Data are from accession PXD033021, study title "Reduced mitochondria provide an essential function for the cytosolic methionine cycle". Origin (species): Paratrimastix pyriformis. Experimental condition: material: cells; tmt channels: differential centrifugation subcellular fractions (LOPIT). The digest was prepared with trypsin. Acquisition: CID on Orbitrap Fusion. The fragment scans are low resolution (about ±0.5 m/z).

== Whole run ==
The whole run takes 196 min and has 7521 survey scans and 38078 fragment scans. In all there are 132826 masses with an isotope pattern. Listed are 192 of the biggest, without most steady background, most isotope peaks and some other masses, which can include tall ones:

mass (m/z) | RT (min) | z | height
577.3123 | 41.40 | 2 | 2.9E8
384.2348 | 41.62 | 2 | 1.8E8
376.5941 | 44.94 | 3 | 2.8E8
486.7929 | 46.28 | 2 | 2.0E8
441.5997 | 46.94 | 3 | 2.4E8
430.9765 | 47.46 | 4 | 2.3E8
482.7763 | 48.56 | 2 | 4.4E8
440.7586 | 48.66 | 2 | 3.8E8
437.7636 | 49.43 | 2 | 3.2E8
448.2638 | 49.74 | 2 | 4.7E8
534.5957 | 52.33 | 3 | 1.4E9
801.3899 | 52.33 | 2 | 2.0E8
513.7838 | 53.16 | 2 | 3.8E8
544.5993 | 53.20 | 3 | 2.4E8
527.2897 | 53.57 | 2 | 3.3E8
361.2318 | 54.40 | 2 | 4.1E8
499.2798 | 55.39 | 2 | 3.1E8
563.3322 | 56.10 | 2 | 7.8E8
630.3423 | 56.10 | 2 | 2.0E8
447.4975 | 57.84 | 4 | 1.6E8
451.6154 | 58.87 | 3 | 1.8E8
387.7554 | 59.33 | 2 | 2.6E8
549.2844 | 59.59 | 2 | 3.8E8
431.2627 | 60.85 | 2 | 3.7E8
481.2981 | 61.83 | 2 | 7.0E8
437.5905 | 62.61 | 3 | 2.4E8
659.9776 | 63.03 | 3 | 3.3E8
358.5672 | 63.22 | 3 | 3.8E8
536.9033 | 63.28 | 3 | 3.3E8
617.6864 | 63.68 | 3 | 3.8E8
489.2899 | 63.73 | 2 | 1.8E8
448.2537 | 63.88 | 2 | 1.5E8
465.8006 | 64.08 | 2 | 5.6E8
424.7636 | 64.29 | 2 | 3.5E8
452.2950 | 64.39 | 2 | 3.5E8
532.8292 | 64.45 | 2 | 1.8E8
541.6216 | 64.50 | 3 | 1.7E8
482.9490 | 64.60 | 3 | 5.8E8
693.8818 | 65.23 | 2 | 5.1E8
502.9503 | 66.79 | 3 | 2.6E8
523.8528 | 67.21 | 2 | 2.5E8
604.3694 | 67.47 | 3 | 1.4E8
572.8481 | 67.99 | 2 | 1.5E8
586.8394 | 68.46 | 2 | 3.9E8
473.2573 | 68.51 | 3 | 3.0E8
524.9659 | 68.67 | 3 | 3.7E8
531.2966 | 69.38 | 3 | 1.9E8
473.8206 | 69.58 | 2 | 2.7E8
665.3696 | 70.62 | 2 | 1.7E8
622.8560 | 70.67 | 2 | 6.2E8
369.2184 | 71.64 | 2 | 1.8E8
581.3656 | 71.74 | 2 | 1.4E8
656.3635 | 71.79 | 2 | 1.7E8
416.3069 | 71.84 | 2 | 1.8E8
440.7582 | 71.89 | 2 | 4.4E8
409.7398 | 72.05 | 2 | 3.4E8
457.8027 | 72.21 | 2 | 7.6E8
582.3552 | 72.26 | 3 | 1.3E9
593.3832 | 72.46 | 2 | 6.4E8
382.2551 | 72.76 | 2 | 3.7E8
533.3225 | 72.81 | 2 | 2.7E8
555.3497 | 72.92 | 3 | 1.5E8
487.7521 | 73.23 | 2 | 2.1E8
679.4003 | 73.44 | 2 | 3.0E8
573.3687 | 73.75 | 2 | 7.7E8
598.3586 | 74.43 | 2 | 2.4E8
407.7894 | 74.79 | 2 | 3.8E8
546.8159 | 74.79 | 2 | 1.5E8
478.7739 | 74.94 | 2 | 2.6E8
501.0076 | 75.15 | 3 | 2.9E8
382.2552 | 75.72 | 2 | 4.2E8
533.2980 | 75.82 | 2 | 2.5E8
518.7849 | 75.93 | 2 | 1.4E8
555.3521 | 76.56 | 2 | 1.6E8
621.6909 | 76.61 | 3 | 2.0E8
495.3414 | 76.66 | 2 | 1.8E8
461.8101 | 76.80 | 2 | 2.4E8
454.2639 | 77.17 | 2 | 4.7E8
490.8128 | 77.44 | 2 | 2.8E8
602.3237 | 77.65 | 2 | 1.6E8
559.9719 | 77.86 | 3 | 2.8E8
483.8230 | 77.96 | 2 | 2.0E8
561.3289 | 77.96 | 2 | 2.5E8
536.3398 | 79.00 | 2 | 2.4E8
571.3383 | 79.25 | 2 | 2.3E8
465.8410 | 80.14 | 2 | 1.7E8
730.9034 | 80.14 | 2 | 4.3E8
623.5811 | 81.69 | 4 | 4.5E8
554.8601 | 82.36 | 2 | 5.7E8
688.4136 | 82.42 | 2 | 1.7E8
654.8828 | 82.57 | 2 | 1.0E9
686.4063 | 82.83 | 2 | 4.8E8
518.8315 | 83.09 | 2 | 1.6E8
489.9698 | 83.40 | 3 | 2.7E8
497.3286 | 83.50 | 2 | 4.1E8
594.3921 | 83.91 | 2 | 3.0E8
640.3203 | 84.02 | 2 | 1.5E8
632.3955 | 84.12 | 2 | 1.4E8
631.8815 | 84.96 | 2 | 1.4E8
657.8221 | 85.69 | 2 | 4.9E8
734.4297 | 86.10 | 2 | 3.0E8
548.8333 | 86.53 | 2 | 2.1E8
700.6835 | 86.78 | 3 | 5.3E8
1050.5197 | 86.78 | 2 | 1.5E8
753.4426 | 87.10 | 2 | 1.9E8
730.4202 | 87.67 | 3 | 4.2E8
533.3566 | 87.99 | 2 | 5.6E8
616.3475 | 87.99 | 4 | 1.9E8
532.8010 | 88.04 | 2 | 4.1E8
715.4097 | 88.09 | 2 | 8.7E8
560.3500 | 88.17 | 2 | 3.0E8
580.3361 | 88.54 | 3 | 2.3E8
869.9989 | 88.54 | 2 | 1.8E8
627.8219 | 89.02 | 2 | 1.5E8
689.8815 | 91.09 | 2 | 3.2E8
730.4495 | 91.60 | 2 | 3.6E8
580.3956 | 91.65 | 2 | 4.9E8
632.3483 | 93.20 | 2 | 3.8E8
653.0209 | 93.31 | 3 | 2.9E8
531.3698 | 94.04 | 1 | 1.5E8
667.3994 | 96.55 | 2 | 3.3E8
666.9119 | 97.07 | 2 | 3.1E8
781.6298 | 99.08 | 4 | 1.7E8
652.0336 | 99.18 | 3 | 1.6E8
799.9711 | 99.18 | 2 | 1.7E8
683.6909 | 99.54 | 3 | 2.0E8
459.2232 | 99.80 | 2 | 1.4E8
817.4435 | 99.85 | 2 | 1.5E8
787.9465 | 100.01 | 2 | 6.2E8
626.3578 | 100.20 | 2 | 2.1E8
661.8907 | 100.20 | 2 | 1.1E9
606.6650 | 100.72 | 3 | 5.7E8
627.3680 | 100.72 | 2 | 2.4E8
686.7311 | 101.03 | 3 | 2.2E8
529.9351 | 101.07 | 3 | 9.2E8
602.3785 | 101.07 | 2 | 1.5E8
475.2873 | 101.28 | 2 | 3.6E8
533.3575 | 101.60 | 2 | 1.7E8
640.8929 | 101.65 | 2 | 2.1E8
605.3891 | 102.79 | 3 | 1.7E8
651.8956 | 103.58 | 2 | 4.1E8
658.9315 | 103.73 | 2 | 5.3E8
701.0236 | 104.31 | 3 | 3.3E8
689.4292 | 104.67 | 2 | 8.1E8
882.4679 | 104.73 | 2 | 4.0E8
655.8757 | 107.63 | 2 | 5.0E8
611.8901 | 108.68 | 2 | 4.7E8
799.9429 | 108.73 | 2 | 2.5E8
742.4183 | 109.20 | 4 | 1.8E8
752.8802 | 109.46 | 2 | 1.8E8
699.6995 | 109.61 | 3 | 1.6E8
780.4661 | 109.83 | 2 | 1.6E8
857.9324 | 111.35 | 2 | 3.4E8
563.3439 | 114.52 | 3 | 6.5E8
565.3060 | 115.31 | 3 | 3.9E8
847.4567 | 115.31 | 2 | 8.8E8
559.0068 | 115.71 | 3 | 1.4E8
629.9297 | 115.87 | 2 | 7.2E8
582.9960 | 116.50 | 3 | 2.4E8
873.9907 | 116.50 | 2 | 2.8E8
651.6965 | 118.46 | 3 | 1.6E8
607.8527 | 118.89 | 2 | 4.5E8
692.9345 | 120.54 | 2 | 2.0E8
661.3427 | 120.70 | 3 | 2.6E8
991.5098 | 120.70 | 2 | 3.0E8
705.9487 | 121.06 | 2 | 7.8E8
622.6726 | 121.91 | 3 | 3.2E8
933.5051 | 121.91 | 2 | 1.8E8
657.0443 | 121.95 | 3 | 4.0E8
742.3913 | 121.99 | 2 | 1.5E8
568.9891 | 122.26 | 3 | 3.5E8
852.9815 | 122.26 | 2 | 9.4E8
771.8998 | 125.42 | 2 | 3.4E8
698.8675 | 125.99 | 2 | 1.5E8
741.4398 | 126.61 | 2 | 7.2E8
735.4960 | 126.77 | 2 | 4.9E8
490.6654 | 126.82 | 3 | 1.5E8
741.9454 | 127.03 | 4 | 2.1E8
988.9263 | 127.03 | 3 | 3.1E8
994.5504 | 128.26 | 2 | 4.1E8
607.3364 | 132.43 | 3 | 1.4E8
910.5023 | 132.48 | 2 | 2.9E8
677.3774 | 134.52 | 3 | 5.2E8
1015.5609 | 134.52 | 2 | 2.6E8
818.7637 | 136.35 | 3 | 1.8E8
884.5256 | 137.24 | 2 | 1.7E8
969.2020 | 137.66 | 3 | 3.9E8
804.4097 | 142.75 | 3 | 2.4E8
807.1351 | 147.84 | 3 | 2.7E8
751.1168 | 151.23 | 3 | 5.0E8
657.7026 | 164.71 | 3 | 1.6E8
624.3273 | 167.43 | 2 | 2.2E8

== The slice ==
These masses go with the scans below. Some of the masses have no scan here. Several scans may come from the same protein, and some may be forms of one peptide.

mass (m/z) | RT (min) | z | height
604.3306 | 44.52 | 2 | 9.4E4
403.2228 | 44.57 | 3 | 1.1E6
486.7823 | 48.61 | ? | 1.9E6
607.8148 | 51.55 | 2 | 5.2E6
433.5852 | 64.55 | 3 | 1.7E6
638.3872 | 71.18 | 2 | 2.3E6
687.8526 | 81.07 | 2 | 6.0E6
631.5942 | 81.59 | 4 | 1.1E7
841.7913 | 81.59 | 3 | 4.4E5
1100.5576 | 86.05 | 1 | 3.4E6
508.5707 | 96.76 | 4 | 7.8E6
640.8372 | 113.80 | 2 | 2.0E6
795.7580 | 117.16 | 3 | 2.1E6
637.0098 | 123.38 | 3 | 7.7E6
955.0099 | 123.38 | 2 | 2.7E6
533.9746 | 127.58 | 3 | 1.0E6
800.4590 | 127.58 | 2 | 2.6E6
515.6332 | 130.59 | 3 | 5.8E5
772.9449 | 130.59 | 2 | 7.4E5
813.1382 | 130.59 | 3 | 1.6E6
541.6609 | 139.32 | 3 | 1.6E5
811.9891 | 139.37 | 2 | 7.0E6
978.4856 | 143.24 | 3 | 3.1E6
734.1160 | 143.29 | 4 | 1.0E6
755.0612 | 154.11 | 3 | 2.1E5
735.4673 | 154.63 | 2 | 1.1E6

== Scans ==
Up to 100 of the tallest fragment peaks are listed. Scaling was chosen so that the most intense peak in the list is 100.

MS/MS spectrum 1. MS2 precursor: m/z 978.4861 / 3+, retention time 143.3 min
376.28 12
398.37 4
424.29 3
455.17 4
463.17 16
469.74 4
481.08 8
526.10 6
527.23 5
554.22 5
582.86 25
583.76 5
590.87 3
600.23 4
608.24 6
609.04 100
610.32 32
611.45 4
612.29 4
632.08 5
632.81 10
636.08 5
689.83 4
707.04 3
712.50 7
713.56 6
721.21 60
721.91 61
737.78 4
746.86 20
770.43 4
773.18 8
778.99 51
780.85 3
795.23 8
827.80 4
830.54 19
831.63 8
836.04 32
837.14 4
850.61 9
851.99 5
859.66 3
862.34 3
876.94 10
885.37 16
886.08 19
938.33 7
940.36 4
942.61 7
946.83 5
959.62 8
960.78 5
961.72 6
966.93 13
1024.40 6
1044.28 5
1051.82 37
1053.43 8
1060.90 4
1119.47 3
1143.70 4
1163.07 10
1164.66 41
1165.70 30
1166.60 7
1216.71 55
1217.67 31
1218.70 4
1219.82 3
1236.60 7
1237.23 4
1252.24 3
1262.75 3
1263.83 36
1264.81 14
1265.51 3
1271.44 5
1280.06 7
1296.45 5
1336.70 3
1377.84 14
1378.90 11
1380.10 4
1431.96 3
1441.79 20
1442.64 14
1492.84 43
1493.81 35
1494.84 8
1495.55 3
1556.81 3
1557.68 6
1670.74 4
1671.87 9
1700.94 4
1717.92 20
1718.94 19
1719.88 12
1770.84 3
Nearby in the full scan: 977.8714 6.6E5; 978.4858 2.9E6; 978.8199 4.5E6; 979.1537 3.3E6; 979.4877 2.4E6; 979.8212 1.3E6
Best hit: [+229.1629]-IFGC[+57.0215]AC[+57.0215]LIVNDPQPC[+57.0215]EGYFSK[+229.1629]
Match probability: 0.99
Fragment matches: 376.28 = y1 +K[+229.1629]; 610.32 = y3 +FS; 830.54 = y5 +GY; 959.62 = y6 +E; 1216.71 = y8 +PC[+57.0215]; 609.04 = y8++; 1441.79 = y10 +PQ; 721.21 = y10++; 1556.81 = y11 +D; 778.99 = y11++; 836.04 = y12++ +N; 885.37 = y13++ +V; 1164.66 = b8; 582.86 = b8++; 1263.83 = b9 +V; 1377.84 = b10 +N; 1492.84 = b11 +D; 746.86 = b11++; 795.23 = b12++ +P; 1717.92 = b13 +Q; 859.66 = b13++; 1700.94 = b13-NH3; 850.61 = b13-H2O++; 611.45 = y3 M+1; 831.63 = y5 M+1; 960.78 = y6 M+1; 1165.70 = b8 M+1; 1217.67 = y8 M+1; 1264.81 = b9 M+1; 1378.90 = b10 M+1; 1442.64 = y10 M+1; 1493.81 = b11 M+1; 1718.94 = b13 M+1

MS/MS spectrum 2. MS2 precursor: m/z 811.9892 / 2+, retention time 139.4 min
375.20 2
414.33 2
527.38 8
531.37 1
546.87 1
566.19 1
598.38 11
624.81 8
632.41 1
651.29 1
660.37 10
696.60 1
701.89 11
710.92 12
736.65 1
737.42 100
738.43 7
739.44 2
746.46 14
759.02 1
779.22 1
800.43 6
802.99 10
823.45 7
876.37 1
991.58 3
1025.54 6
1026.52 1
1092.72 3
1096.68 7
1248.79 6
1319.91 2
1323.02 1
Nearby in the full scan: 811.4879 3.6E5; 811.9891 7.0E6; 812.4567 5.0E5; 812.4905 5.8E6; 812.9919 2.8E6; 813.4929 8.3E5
Best hit: [+229.1629]-ALLAPQPATGVATAL
Match probability: 0.99
Fragment matches: 375.20 = y4; 531.37 = y6 +GV; 800.43 = y9 +PAT; 1025.54 = y11 +PQ; 1096.68 = y12 +A; 414.33 = b2 +[+229.1629]-AL; 527.38 = b3 +L; 598.38 = b4 +A; 823.45 = b6 +PQ; 991.58 = b8 +PA; 1092.72 = b9 +T; 1248.79 = b11 +GV; 802.99 = precursor-H2O++; 1026.52 = y11 M+1

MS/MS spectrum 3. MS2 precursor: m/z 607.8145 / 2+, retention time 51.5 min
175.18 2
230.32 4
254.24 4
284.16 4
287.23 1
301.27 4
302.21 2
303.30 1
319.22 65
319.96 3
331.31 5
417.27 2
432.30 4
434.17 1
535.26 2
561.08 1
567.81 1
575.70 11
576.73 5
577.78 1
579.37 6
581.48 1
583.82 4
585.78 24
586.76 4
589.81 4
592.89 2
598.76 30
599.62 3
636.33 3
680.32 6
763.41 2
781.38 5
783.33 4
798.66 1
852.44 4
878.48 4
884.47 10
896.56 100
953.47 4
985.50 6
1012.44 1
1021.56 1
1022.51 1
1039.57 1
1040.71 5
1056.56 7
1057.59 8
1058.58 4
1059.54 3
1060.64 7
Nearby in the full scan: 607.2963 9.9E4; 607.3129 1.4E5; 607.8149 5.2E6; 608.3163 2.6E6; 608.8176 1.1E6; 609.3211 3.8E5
Best hit: [+229.1629]-TTFTTDGSR
Match probability: 0.99
Fragment matches: 175.18 = y1 +R; 319.22 = y3 +GS; 636.33 = y6 +TTD; 783.33 = y7 +F; 884.47 = y8 +T; 331.31 = b1 +[+229.1629]-T; 432.30 = b2 +T; 579.37 = b3 +F; 680.32 = b4 +T; 781.38 = b5 +T; 896.56 = b6 +D; 953.47 = b7 +G; 1040.71 = b8 +S; 301.27 = y3-H2O; 878.48 = b6-H2O; 598.76 = precursor-H2O++

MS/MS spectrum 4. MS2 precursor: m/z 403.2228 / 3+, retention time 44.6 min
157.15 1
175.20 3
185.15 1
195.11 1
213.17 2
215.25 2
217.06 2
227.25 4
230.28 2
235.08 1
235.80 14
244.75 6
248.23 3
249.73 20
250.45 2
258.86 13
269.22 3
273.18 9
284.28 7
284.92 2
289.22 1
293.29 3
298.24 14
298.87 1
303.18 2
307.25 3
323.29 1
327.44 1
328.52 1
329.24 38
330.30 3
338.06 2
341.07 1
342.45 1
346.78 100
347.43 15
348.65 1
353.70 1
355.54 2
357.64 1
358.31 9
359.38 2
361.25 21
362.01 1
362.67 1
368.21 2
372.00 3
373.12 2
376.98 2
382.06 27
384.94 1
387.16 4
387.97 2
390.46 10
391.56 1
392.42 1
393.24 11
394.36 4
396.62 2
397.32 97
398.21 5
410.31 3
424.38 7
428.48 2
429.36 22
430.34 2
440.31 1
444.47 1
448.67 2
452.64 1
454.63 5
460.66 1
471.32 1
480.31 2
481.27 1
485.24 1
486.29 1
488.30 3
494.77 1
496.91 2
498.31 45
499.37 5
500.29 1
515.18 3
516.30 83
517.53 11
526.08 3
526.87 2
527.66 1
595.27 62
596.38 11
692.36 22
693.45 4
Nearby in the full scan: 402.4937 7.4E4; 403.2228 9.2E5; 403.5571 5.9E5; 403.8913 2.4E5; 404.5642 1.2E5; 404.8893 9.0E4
Best hit: [+229.1629]-QASPPHWR
Match probability: 0.99
Fragment matches: 175.20 = y1 +R; 361.25 = y2 +W; 498.31 = y3 +H; 249.73 = y3++; 595.27 = y4 +P; 692.36 = y5 +P; 346.78 = y5++; 390.46 = y6++ +S; 358.31 = b1 +[+229.1629]-Q; 429.36 = b2 +A; 516.30 = b3 +S; 258.86 = b3++; 307.25 = b4++ +P; 424.38 = b6++ +PH; 488.30 = a3; 298.24 = y4++ or b4-H2O++; 397.32 = precursor-H2O+++; 359.38 = b1 M+1; 430.34 = b2 M+1; 596.38 = y4 M+1

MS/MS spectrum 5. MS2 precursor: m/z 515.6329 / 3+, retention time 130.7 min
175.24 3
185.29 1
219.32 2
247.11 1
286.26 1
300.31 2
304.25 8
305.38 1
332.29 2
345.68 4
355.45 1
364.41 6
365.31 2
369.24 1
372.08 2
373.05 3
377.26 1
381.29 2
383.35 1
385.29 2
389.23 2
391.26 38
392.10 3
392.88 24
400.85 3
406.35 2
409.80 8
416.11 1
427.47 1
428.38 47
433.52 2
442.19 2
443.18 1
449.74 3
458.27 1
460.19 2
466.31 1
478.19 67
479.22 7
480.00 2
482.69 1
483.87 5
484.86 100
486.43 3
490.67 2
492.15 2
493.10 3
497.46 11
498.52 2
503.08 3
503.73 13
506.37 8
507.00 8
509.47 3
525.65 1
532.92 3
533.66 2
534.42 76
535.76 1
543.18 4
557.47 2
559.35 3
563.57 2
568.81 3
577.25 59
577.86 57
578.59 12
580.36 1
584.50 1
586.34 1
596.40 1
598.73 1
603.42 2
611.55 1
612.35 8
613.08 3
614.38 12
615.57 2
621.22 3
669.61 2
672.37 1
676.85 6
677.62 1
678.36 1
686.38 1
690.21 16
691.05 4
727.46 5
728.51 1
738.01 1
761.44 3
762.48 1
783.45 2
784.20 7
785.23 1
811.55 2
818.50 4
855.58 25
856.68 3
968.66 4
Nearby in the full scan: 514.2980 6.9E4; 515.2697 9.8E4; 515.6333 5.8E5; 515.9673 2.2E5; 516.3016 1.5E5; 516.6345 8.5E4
Best hit: [+229.1629]-ALEALGALVSSER
Match probability: 0.99
Fragment matches: 175.24 = y1 +R; 304.25 = y2 +E; 391.26 = y3 +S; 478.19 = y4 +S; 577.25 = y5 +V; 690.21 = y6 +L; 345.68 = y6++; 761.44 = y7 +A; 381.29 = y7++; 818.50 = y8 +G; 409.80 = y8++; 614.38 = b4; 727.46 = b5 +L; 392.88 = b6++ +G; 855.58 = b7 +A; 428.38 = b7++; 968.66 = b8 +L; 484.86 = b8++; 534.42 = b9++ +V; 577.86 = b10++ +S; 460.19 = y4-H2O; 559.35 = y5-H2O; 612.35 = b11-H2O++; 392.10 = y3 M+1; 479.22 = y4 M+1; 615.57 = b4 M+1; 691.05 = y6 M+1; 728.51 = b5 M+1; 762.48 = y7 M+1; 856.68 = b7 M+1

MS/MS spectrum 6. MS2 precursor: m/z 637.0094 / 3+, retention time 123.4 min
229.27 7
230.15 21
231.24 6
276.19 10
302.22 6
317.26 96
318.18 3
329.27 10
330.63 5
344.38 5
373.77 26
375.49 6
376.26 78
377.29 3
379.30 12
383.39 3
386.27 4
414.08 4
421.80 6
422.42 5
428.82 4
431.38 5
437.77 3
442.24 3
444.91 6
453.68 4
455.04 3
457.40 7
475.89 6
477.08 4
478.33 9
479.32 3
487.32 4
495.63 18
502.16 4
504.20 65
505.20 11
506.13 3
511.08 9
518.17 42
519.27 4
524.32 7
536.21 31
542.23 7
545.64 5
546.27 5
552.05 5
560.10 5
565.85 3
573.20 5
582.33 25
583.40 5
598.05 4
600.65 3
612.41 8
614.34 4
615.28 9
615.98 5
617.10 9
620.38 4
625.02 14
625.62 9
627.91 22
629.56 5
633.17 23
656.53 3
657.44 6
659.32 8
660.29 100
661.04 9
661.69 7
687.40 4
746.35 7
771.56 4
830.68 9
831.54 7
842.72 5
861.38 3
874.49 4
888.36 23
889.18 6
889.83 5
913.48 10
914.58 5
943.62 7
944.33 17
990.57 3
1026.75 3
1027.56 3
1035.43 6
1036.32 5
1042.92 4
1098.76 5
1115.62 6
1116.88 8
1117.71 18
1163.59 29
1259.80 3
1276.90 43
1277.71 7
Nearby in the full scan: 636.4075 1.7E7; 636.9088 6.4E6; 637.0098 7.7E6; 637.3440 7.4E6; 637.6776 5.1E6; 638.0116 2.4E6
Best hit: [+42.0106]-MEK[+229.1629]PMFQLPC[+57.0215]K[+229.1629]
Match probability: 0.99
Fragment matches: 376.26 = y1 +K[+229.1629]; 536.21 = y2 +C[+57.0215]; 633.17 = y3 +P; 317.26 = y3++; 746.35 = y4 +L; 373.77 = y4++; 874.49 = y5 +Q; 437.77 = y5++; 511.08 = y6++ +F; 625.62 = y8++ +PM; 660.29 = b3 +[+42.0106]-MEK[+229.1629]; 379.30 = b4++ +P; 888.36 = b5 +M; 1035.43 = b6 +F; 518.17 = b6++; 1163.59 = b7 +Q; 582.33 = b7++; 687.40 = b9++ +LP; 615.28 = y3-H2O; 377.29 = y1 M+1; 889.18 = b5 M+1

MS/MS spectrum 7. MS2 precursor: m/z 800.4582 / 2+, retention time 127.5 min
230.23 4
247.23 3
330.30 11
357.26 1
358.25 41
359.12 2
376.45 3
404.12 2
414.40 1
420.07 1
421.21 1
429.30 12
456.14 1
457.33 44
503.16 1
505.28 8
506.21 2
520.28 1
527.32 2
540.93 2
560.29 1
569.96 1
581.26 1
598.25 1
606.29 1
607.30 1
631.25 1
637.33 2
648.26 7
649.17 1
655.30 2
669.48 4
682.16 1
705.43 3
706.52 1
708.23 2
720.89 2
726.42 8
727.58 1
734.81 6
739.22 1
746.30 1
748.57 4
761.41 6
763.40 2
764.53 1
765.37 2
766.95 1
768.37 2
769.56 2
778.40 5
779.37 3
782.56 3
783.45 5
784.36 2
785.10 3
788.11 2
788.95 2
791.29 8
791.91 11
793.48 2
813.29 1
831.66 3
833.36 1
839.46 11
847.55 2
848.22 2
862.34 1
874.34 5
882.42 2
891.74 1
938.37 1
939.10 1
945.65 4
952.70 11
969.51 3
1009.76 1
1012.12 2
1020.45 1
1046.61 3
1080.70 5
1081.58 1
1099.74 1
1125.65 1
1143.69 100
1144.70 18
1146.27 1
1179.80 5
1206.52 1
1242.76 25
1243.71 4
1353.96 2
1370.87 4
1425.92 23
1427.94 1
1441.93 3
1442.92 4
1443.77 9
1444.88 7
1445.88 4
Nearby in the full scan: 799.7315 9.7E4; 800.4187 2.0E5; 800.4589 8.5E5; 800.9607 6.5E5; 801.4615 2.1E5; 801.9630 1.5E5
Best hit: [+229.1629]-QVPTALIGAVMDR
Match probability: 0.99
Fragment matches: 648.26 = y6; 761.41 = y7 +I; 945.65 = y9 +AL; 1046.61 = y10 +T; 1143.69 = y11 +P; 1242.76 = y12 +V; 358.25 = b1 +[+229.1629]-Q; 457.33 = b2 +V; 655.30 = b4 +PT; 726.42 = b5 +A; 839.46 = b6 +L; 952.70 = b7 +I; 1080.70 = b9 +GA; 1179.80 = b10 +V; 1425.92 = b12 +MD; 404.12 = y3-NH3; 330.30 = a1; 429.30 = a2; 791.29 = precursor-H2O++; 359.12 = b1 M+1; 649.17 = y6 M+1; 727.58 = b5 M+1; 1081.58 = b9 M+1; 1144.70 = y11 M+1; 1243.71 = y12 M+1

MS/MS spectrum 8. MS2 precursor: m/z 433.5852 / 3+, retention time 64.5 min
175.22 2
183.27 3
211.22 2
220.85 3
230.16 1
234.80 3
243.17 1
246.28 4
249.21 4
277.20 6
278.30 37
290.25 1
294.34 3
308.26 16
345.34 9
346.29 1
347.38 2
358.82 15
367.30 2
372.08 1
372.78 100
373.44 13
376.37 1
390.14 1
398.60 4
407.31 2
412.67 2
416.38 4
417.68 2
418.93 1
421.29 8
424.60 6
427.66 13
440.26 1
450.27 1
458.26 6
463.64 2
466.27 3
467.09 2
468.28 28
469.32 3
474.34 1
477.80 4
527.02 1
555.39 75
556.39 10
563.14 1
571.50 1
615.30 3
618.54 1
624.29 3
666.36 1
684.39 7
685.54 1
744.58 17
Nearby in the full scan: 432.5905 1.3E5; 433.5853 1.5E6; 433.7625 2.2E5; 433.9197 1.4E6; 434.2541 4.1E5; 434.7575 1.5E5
Best hit: [+229.1629]-THFEPLVAR
Match probability: 0.99
Fragment matches: 246.28 = y2 +AR; 345.34 = y3 +V; 458.26 = y4 +L; 555.39 = y5 +P; 278.30 = y5++; 684.39 = y6 +E; 416.38 = y7++ +F; 468.28 = b2 +[+229.1629]-TH; 234.80 = b2++; 615.30 = b3 +F; 308.26 = b3++; 744.58 = b4 +E; 372.78 = b4++; 421.29 = b5++ +P; 477.80 = b6++ +L; 427.66 = precursor-H2O+++; 469.32 = b2 M+1; 556.39 = y5 M+1; 685.54 = y6 M+1

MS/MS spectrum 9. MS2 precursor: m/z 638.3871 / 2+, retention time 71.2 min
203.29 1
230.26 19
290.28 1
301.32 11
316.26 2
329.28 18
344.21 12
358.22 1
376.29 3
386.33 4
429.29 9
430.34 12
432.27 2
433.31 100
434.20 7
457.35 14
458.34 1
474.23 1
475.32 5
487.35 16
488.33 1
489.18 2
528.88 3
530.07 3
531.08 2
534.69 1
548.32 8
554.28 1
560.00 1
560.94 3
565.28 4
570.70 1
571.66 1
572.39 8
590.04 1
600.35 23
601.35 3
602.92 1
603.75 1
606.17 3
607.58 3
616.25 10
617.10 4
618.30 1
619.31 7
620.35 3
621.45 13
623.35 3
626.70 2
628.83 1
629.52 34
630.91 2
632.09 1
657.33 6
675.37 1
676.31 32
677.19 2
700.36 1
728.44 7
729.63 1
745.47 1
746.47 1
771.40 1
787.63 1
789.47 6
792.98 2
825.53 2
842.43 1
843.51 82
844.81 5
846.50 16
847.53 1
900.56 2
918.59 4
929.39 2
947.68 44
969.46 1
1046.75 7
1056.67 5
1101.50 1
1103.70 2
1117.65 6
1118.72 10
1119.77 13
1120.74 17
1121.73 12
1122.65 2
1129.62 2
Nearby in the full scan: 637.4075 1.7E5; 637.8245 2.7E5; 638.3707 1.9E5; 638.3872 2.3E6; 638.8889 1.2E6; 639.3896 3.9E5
Best hit: [+229.1629]-VTGIGADGK[+229.1629]
Match probability: 0.99
Fragment matches: 376.29 = y1 +K[+229.1629]; 433.31 = y2 +G; 548.32 = y3 +D; 619.31 = y4 +A; 676.31 = y5 +G; 789.47 = y6 +I; 846.50 = y7 +G; 947.68 = y8 +T; 329.28 = b1 +[+229.1629]-V; 430.34 = b2 +T; 487.35 = b3 +G; 600.35 = b4 +I; 657.33 = b5 +G; 728.44 = b6 +A; 843.51 = b7 +D; 572.39 = a4; 301.32 = a1 or y4-H2O++; 629.52 = precursor-H2O++; 434.20 = y2 M+1; 488.33 = b3 M+1; 620.35 = y4 M+1; 677.19 = y5 M+1; 729.63 = b6 M+1; 847.53 = y7 M+1

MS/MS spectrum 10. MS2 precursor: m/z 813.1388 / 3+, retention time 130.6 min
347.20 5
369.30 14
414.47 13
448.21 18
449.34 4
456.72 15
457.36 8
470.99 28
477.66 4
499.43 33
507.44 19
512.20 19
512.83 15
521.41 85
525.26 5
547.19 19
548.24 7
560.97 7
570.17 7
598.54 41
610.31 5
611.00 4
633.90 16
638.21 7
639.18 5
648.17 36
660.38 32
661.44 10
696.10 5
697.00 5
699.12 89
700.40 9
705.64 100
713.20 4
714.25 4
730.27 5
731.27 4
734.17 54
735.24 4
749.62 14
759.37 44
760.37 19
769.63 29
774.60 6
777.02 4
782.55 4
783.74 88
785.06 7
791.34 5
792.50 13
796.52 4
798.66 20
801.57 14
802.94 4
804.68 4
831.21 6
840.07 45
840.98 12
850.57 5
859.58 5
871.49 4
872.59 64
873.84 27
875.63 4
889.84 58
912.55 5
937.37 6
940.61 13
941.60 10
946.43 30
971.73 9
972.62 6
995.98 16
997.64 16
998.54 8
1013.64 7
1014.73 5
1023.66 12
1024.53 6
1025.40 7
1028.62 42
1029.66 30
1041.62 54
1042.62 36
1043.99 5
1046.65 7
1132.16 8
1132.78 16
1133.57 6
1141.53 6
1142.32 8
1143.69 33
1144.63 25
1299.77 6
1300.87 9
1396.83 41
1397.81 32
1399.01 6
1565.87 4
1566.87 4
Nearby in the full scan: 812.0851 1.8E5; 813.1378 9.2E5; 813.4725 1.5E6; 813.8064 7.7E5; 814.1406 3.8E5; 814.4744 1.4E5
Best hit: [+229.1629]-RVTSGPLTPGVDGVIVLVTGDR
Match probability: 0.99
Fragment matches: 347.20 = y3 +GDR; 448.21 = y4 +T; 547.19 = y5 +V; 660.38 = y6 +L; 759.37 = y7 +V; 872.59 = y8 +I; 971.73 = y9 +V; 1028.62 = y10 +G; 1143.69 = y11 +D; 1299.77 = y13 +GV; 1396.83 = y14 +P; 699.12 = y14++; 749.62 = y15++ +T; 414.47 = b6++; 940.61 = b7 +L; 470.99 = b7++; 1041.62 = b8 +T; 521.41 = b8++; 598.54 = b10++ +PG; 648.17 = b11++ +V; 705.64 = b12++ +D; 734.17 = b13++ +G; 1565.87 = b14 +V; 783.74 = b14++; 840.07 = b15++ +I; 889.84 = b16++ +V; 946.43 = b17++ +L; 995.98 = b18++ +V; 1132.16 = b21++ +TGD; 1023.66 = b8-H2O; 457.36 = a2; 912.55 = a7; 1013.64 = a8; 449.34 = y4 M+1; 548.24 = y5 M+1; 661.44 = y6 M+1; 760.37 = y7 M+1; 941.60 = b7 M+1; 972.62 = y9 M+1; 1029.66 = y10 M+1; 1042.62 = b8 M+1; 1144.63 = y11 M+1; 1397.81 = y14 M+1; 1566.87 = b14 M+1

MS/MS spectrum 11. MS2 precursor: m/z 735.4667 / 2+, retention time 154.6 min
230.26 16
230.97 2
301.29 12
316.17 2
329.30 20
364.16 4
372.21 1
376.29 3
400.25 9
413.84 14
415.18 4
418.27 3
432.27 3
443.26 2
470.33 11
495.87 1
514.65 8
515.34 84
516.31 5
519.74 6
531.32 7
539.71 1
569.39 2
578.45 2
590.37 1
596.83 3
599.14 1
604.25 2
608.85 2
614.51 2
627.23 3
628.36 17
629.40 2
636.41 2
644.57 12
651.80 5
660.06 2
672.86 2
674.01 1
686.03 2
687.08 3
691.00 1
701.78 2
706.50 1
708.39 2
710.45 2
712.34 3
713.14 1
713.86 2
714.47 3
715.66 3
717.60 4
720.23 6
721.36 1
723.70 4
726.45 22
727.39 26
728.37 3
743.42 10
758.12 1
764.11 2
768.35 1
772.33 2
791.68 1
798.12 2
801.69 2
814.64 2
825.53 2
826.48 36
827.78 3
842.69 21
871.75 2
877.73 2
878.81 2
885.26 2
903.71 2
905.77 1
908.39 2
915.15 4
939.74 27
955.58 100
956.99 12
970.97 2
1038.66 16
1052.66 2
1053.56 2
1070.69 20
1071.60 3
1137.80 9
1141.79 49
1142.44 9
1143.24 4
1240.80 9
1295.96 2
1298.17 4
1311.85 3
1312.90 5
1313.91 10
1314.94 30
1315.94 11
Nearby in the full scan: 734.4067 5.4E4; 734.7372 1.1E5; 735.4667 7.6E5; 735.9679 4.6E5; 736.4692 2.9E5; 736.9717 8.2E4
Best hit: no confident match

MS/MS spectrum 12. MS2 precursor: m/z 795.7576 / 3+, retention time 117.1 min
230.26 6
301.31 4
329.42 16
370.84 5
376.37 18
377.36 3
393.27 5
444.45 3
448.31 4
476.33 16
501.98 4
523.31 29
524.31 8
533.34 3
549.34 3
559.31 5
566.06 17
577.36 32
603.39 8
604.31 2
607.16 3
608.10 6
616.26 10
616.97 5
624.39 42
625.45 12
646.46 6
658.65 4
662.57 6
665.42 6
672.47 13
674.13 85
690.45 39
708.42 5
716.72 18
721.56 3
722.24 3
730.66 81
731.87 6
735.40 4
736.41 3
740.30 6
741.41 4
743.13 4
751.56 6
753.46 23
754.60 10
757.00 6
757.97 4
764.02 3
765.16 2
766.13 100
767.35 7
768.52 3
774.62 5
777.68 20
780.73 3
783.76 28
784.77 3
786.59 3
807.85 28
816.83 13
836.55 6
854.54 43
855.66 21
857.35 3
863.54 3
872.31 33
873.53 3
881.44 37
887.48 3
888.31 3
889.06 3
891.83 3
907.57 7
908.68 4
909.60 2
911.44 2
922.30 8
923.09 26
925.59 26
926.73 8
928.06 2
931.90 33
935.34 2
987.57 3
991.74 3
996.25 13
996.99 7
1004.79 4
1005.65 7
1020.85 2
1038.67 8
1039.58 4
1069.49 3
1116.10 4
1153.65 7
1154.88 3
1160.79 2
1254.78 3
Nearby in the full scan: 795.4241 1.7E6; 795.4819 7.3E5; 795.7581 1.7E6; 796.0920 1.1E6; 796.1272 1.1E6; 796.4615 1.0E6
Best hit: [+229.1629]-YPLHFN[+0.9840]ETDLATETFK[+229.1629]
Match probability: 0.65
Alternatives: [+229.1629]-YPLHFNETDLATETFK[+229.1629] isolated at M+1 (0.25)
The 1 Da shift has two readings: isotope or deamidation.
Fragment matches (best match): 376.37 = y1 +K[+229.1629]; 523.31 = y2 +F; 624.39 = y3 +T; 753.46 = y4 +E; 854.54 = y5 +T; 925.59 = y6 +A; 1038.67 = y7 +L; 1153.65 = y8 +D; 577.36 = y8++; 1254.78 = y9 +T; 393.27 = b1 +[+229.1629]-Y; 603.39 = b3 +PL; 887.48 = b5 +HF; 616.97 = b8++ +N[+0.9840]ET; 674.13 = b9++ +D; 730.66 = b10++ +L; 766.13 = b11++ +A; 816.83 = b12++ +T; 881.44 = b13++ +E; 931.90 = b14++ +T; 1005.65 = b15++ +F; 836.55 = y5-H2O; 907.57 = y6-H2O; 807.85 = b12-H2O++; 923.09 = b14-H2O++; 524.31 = y2 M+1; 604.31 = b3 M+1; 625.45 = y3 M+1; 754.60 = y4 M+1; 855.66 = y5 M+1; 908.68 = y6-H2O M+1; 926.73 = y6 M+1; 1039.58 = y7 M+1

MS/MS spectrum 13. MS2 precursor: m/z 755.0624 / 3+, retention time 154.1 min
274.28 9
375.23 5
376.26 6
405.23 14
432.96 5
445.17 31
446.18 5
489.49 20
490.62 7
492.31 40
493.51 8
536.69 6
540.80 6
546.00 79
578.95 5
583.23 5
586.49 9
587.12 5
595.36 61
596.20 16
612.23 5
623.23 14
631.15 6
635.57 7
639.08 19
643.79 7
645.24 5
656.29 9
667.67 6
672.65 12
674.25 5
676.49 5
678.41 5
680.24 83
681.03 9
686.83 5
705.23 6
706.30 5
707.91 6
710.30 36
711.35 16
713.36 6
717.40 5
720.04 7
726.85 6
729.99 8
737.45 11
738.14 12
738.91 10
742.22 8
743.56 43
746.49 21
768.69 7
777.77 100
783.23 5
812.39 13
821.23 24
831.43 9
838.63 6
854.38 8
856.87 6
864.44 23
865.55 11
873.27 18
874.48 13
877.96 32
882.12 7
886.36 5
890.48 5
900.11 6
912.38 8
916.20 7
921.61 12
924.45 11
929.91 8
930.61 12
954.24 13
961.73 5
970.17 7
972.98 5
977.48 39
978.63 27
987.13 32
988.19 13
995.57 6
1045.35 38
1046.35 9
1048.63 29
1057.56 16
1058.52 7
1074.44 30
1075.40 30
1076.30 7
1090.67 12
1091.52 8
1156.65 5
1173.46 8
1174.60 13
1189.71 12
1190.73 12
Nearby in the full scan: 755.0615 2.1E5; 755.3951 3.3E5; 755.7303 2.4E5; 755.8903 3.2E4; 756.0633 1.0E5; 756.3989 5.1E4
Best hit: [+229.1629]-IFDTTGILVSNYSMSMVR
Match probability: 0.99
Fragment matches: 274.28 = y2 +VR; 405.23 = y3 +M; 492.31 = y4 +S; 623.23 = y5 +M; 710.30 = y6 +S; 873.27 = y7 +Y; 1074.44 = y9 +SN; 1173.46 = y10 +V; 643.79 = y11++ +L; 864.44 = b6; 977.48 = b7 +I; 1090.67 = b8 +L; 546.00 = b8++; 1189.71 = b9 +V; 595.36 = b9++; 639.08 = b10++ +S; 777.77 = b12++ +NY; 929.91 = b15++ +SMS; 995.57 = b16++ +M; 1045.35 = b17++ +V; 586.49 = b9-H2O++; 678.41 = a4; 493.51 = y4 M+1; 711.35 = y6 M+1; 865.55 = b6 M+1; 978.63 = b7 M+1; 1091.52 = b8 M+1

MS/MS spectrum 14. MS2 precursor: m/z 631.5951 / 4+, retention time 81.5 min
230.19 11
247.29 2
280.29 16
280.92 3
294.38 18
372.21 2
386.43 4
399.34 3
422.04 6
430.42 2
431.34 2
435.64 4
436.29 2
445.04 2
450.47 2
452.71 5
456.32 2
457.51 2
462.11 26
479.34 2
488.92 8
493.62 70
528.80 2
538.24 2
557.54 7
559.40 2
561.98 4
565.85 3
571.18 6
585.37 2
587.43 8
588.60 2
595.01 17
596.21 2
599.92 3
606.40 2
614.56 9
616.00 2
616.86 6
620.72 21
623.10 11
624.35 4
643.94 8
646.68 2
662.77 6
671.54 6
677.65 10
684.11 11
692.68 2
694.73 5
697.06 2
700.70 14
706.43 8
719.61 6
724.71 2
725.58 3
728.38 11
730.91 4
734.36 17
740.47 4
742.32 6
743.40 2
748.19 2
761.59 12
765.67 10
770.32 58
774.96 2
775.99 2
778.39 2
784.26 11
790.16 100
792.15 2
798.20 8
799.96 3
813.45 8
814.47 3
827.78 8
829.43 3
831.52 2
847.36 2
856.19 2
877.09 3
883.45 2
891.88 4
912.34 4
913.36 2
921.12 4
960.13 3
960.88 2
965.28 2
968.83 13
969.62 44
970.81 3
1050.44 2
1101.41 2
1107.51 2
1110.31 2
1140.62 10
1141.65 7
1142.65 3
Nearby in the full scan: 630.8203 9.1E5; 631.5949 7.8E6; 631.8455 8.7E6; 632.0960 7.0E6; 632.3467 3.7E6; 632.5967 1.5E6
Best hit: [+229.1629]-K[+229.1629]PSVDQNRPMVAFTSTMR
Match probability: 0.99
Fragment matches: 742.32 = y6; 912.34 = y8 +VA; 1140.62 = y10 +PM; 770.32 = y13++ +QNR; 827.78 = y14++ +D; 968.83 = y17++ +PSV; 587.43 = b1 +[+229.1629]-K[+229.1629]; 294.38 = b1++; 493.62 = b5++; 614.56 = b7++ +QN; 677.65 = b14+++; 595.01 = y5 or b12+++; 588.60 = b1 M+1; 913.36 = y8 M+1; 1141.65 = y10 M+1

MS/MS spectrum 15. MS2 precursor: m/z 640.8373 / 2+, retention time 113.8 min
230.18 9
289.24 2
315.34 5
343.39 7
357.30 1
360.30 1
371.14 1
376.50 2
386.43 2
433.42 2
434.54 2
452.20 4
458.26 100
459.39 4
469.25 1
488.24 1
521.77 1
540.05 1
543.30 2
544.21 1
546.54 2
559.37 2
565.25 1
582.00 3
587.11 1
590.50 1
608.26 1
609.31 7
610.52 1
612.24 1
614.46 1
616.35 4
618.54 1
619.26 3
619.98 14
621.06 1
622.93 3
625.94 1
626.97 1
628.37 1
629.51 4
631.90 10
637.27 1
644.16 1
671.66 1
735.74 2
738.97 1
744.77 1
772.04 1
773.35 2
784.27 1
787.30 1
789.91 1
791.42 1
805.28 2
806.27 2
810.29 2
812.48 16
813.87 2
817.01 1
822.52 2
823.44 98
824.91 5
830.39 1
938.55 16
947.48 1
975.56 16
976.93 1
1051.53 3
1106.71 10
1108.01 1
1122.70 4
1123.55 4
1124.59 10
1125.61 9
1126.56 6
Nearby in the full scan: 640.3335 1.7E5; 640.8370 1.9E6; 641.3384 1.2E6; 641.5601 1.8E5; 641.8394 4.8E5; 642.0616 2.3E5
Best hit: [+229.1629]-IDWPAYMR
Match probability: 0.99
Fragment matches: 823.44 = y6; 938.55 = y7 +D; 343.39 = b1 +[+229.1629]-I; 458.26 = b2 +D; 812.48 = b5 +WPA; 975.56 = b6 +Y; 1106.71 = b7 +M; 289.24 = y2-NH3; 452.20 = y3-NH3; 619.26 = y5-H2O; 315.34 = a1; 616.35 = a3; 631.90 = precursor-H2O++; 459.39 = b2 M+1

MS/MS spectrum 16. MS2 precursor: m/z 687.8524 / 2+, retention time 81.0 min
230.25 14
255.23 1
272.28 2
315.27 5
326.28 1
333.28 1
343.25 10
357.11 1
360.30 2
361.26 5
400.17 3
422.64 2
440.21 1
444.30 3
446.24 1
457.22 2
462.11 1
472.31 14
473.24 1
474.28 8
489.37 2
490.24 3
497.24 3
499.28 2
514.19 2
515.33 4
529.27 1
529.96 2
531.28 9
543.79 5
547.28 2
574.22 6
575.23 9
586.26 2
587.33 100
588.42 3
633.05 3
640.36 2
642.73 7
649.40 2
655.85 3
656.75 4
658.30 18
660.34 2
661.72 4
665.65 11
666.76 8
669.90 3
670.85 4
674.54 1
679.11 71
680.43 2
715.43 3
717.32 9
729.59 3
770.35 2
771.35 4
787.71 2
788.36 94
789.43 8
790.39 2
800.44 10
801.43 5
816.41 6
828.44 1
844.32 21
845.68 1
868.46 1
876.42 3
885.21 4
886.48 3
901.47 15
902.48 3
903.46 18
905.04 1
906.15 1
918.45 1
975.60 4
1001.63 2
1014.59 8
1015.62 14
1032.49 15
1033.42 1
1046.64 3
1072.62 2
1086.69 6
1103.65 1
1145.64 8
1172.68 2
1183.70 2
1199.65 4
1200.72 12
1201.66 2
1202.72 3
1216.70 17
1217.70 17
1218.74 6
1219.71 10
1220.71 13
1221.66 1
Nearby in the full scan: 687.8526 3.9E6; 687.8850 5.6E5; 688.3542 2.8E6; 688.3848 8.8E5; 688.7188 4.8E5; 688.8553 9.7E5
Best hit: [+229.1629]-LEDAWGNANR
Match probability: 0.99
Fragment matches: 474.28 = y4; 531.28 = y5 +G; 717.32 = y6 +W; 788.36 = y7 +A; 903.46 = y8 +D; 1032.49 = y9 +E; 343.25 = b1 +[+229.1629]-L; 472.31 = b2 +E; 587.33 = b3 +D; 658.30 = b4 +A; 844.32 = b5 +W; 901.47 = b6 +G; 1015.62 = b7 +N; 1086.69 = b8 +A; 1200.72 = b9 +N; 457.22 = y4-NH3; 770.35 = y7-H2O; 771.35 = y7-NH3; 886.48 = y8-NH3; 315.27 = a1; 444.30 = a2; 816.41 = a5; 679.11 = precursor-H2O++; 473.24 = b2 M+1; 588.42 = b3 M+1; 789.43 = y7 M+1; 902.48 = b6 M+1; 1033.42 = y9 M+1; 1201.66 = b9 M+1

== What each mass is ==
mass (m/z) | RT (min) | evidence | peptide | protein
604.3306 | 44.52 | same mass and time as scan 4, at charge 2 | [+229.1629]-QASPPHWR | RING-type domain-containing protein (A0ABQ8UFE7)
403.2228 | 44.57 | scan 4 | [+229.1629]-QASPPHWR | RING-type domain-containing protein (A0ABQ8UFE7)
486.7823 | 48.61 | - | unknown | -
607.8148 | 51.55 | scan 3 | [+229.1629]-TTFTTDGSR | Carbohydrate-binding family 6 protein (A0ABQ8UME9)
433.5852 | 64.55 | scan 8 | [+229.1629]-THFEPLVAR | ATP-dependent RNA helicase DDX51 (A0ABQ8UEL2)
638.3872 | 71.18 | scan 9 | [+229.1629]-VTGIGADGK[+229.1629] | RING-type domain-containing protein (A0ABQ8UFE7)
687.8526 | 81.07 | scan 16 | [+229.1629]-LEDAWGNANR | Carbohydrate-binding family 6 protein (A0ABQ8UME9)
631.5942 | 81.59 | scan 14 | [+229.1629]-K[+229.1629]PSVDQNRPMVAFTSTMR | RING-type domain-containing protein (A0ABQ8UFE7)
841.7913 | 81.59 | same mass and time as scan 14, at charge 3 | [+229.1629]-K[+229.1629]PSVDQNRPMVAFTSTMR | RING-type domain-containing protein (A0ABQ8UFE7)
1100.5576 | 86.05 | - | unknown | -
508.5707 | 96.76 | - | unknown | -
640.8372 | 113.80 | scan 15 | [+229.1629]-IDWPAYMR | RING-type domain-containing protein (A0ABQ8UFE7)
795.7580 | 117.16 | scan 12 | [+229.1629]-YPLHFN[+0.9840]ETDLATETFK[+229.1629] (uncertain) | RING-type domain-containing protein (A0ABQ8UFE7)
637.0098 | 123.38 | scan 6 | [+42.0106]-MEK[+229.1629]PMFQLPC[+57.0215]K[+229.1629] | RING-type domain-containing protein (A0ABQ8UFE7)
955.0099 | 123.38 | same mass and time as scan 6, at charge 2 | [+42.0106]-MEK[+229.1629]PMFQLPC[+57.0215]K[+229.1629] | RING-type domain-containing protein (A0ABQ8UFE7)
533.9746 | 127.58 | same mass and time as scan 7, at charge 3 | [+229.1629]-QVPTALIGAVMDR | RING-type domain-containing protein (A0ABQ8UFE7)
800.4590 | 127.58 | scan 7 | [+229.1629]-QVPTALIGAVMDR | RING-type domain-containing protein (A0ABQ8UFE7)
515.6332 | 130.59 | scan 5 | [+229.1629]-ALEALGALVSSER | ATP-dependent RNA helicase DDX51 (A0ABQ8UEL2)
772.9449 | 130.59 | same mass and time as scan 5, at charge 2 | [+229.1629]-ALEALGALVSSER | ATP-dependent RNA helicase DDX51 (A0ABQ8UEL2)
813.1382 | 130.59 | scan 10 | [+229.1629]-RVTSGPLTPGVDGVIVLVTGDR | RING-type domain-containing protein (A0ABQ8UFE7)
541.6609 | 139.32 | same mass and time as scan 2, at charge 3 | [+229.1629]-ALLAPQPATGVATAL | RING-type domain-containing protein (A0ABQ8UFE7)
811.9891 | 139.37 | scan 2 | [+229.1629]-ALLAPQPATGVATAL | RING-type domain-containing protein (A0ABQ8UFE7)
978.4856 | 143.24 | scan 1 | [+229.1629]-IFGC[+57.0215]AC[+57.0215]LIVNDPQPC[+57.0215]EGYFSK[+229.1629] | RING-type domain-containing protein (A0ABQ8UFE7)
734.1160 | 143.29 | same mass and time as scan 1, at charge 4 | [+229.1629]-IFGC[+57.0215]AC[+57.0215]LIVNDPQPC[+57.0215]EGYFSK[+229.1629] | RING-type domain-containing protein (A0ABQ8UFE7)
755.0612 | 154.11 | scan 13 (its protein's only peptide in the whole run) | [+229.1629]-IFDTTGILVSNYSMSMVR | UBA domain-containing protein (A0ABQ8UF44) (rests on one peptide)
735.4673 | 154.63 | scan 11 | unknown | -

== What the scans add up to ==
- Scans 1, 2, 4, 6, 7, 9, 10, 12, 14 and 15: 10 peptides of RING-type domain-containing protein (PAPYR_6404, A0ABQ8UFE7). These scans cover residues 1-11, 83-103, 114-151, 399-411, 483-490, 550-564, 586-593, 611-619 and 697-714 of its 848 residues.
- Scans 3 and 16: 2 peptides of Carbohydrate-binding family 6 protein (PAPYR_5416, A0ABQ8UME9). These scans cover residues 106-114 and 618-627 of its 839 residues.
- Scans 5 and 8: 2 peptides of ATP-dependent RNA helicase DDX51 (PAPYR_6719, A0ABQ8UEL2). These scans cover residues 495-503 and 507-519 of its 633 residues.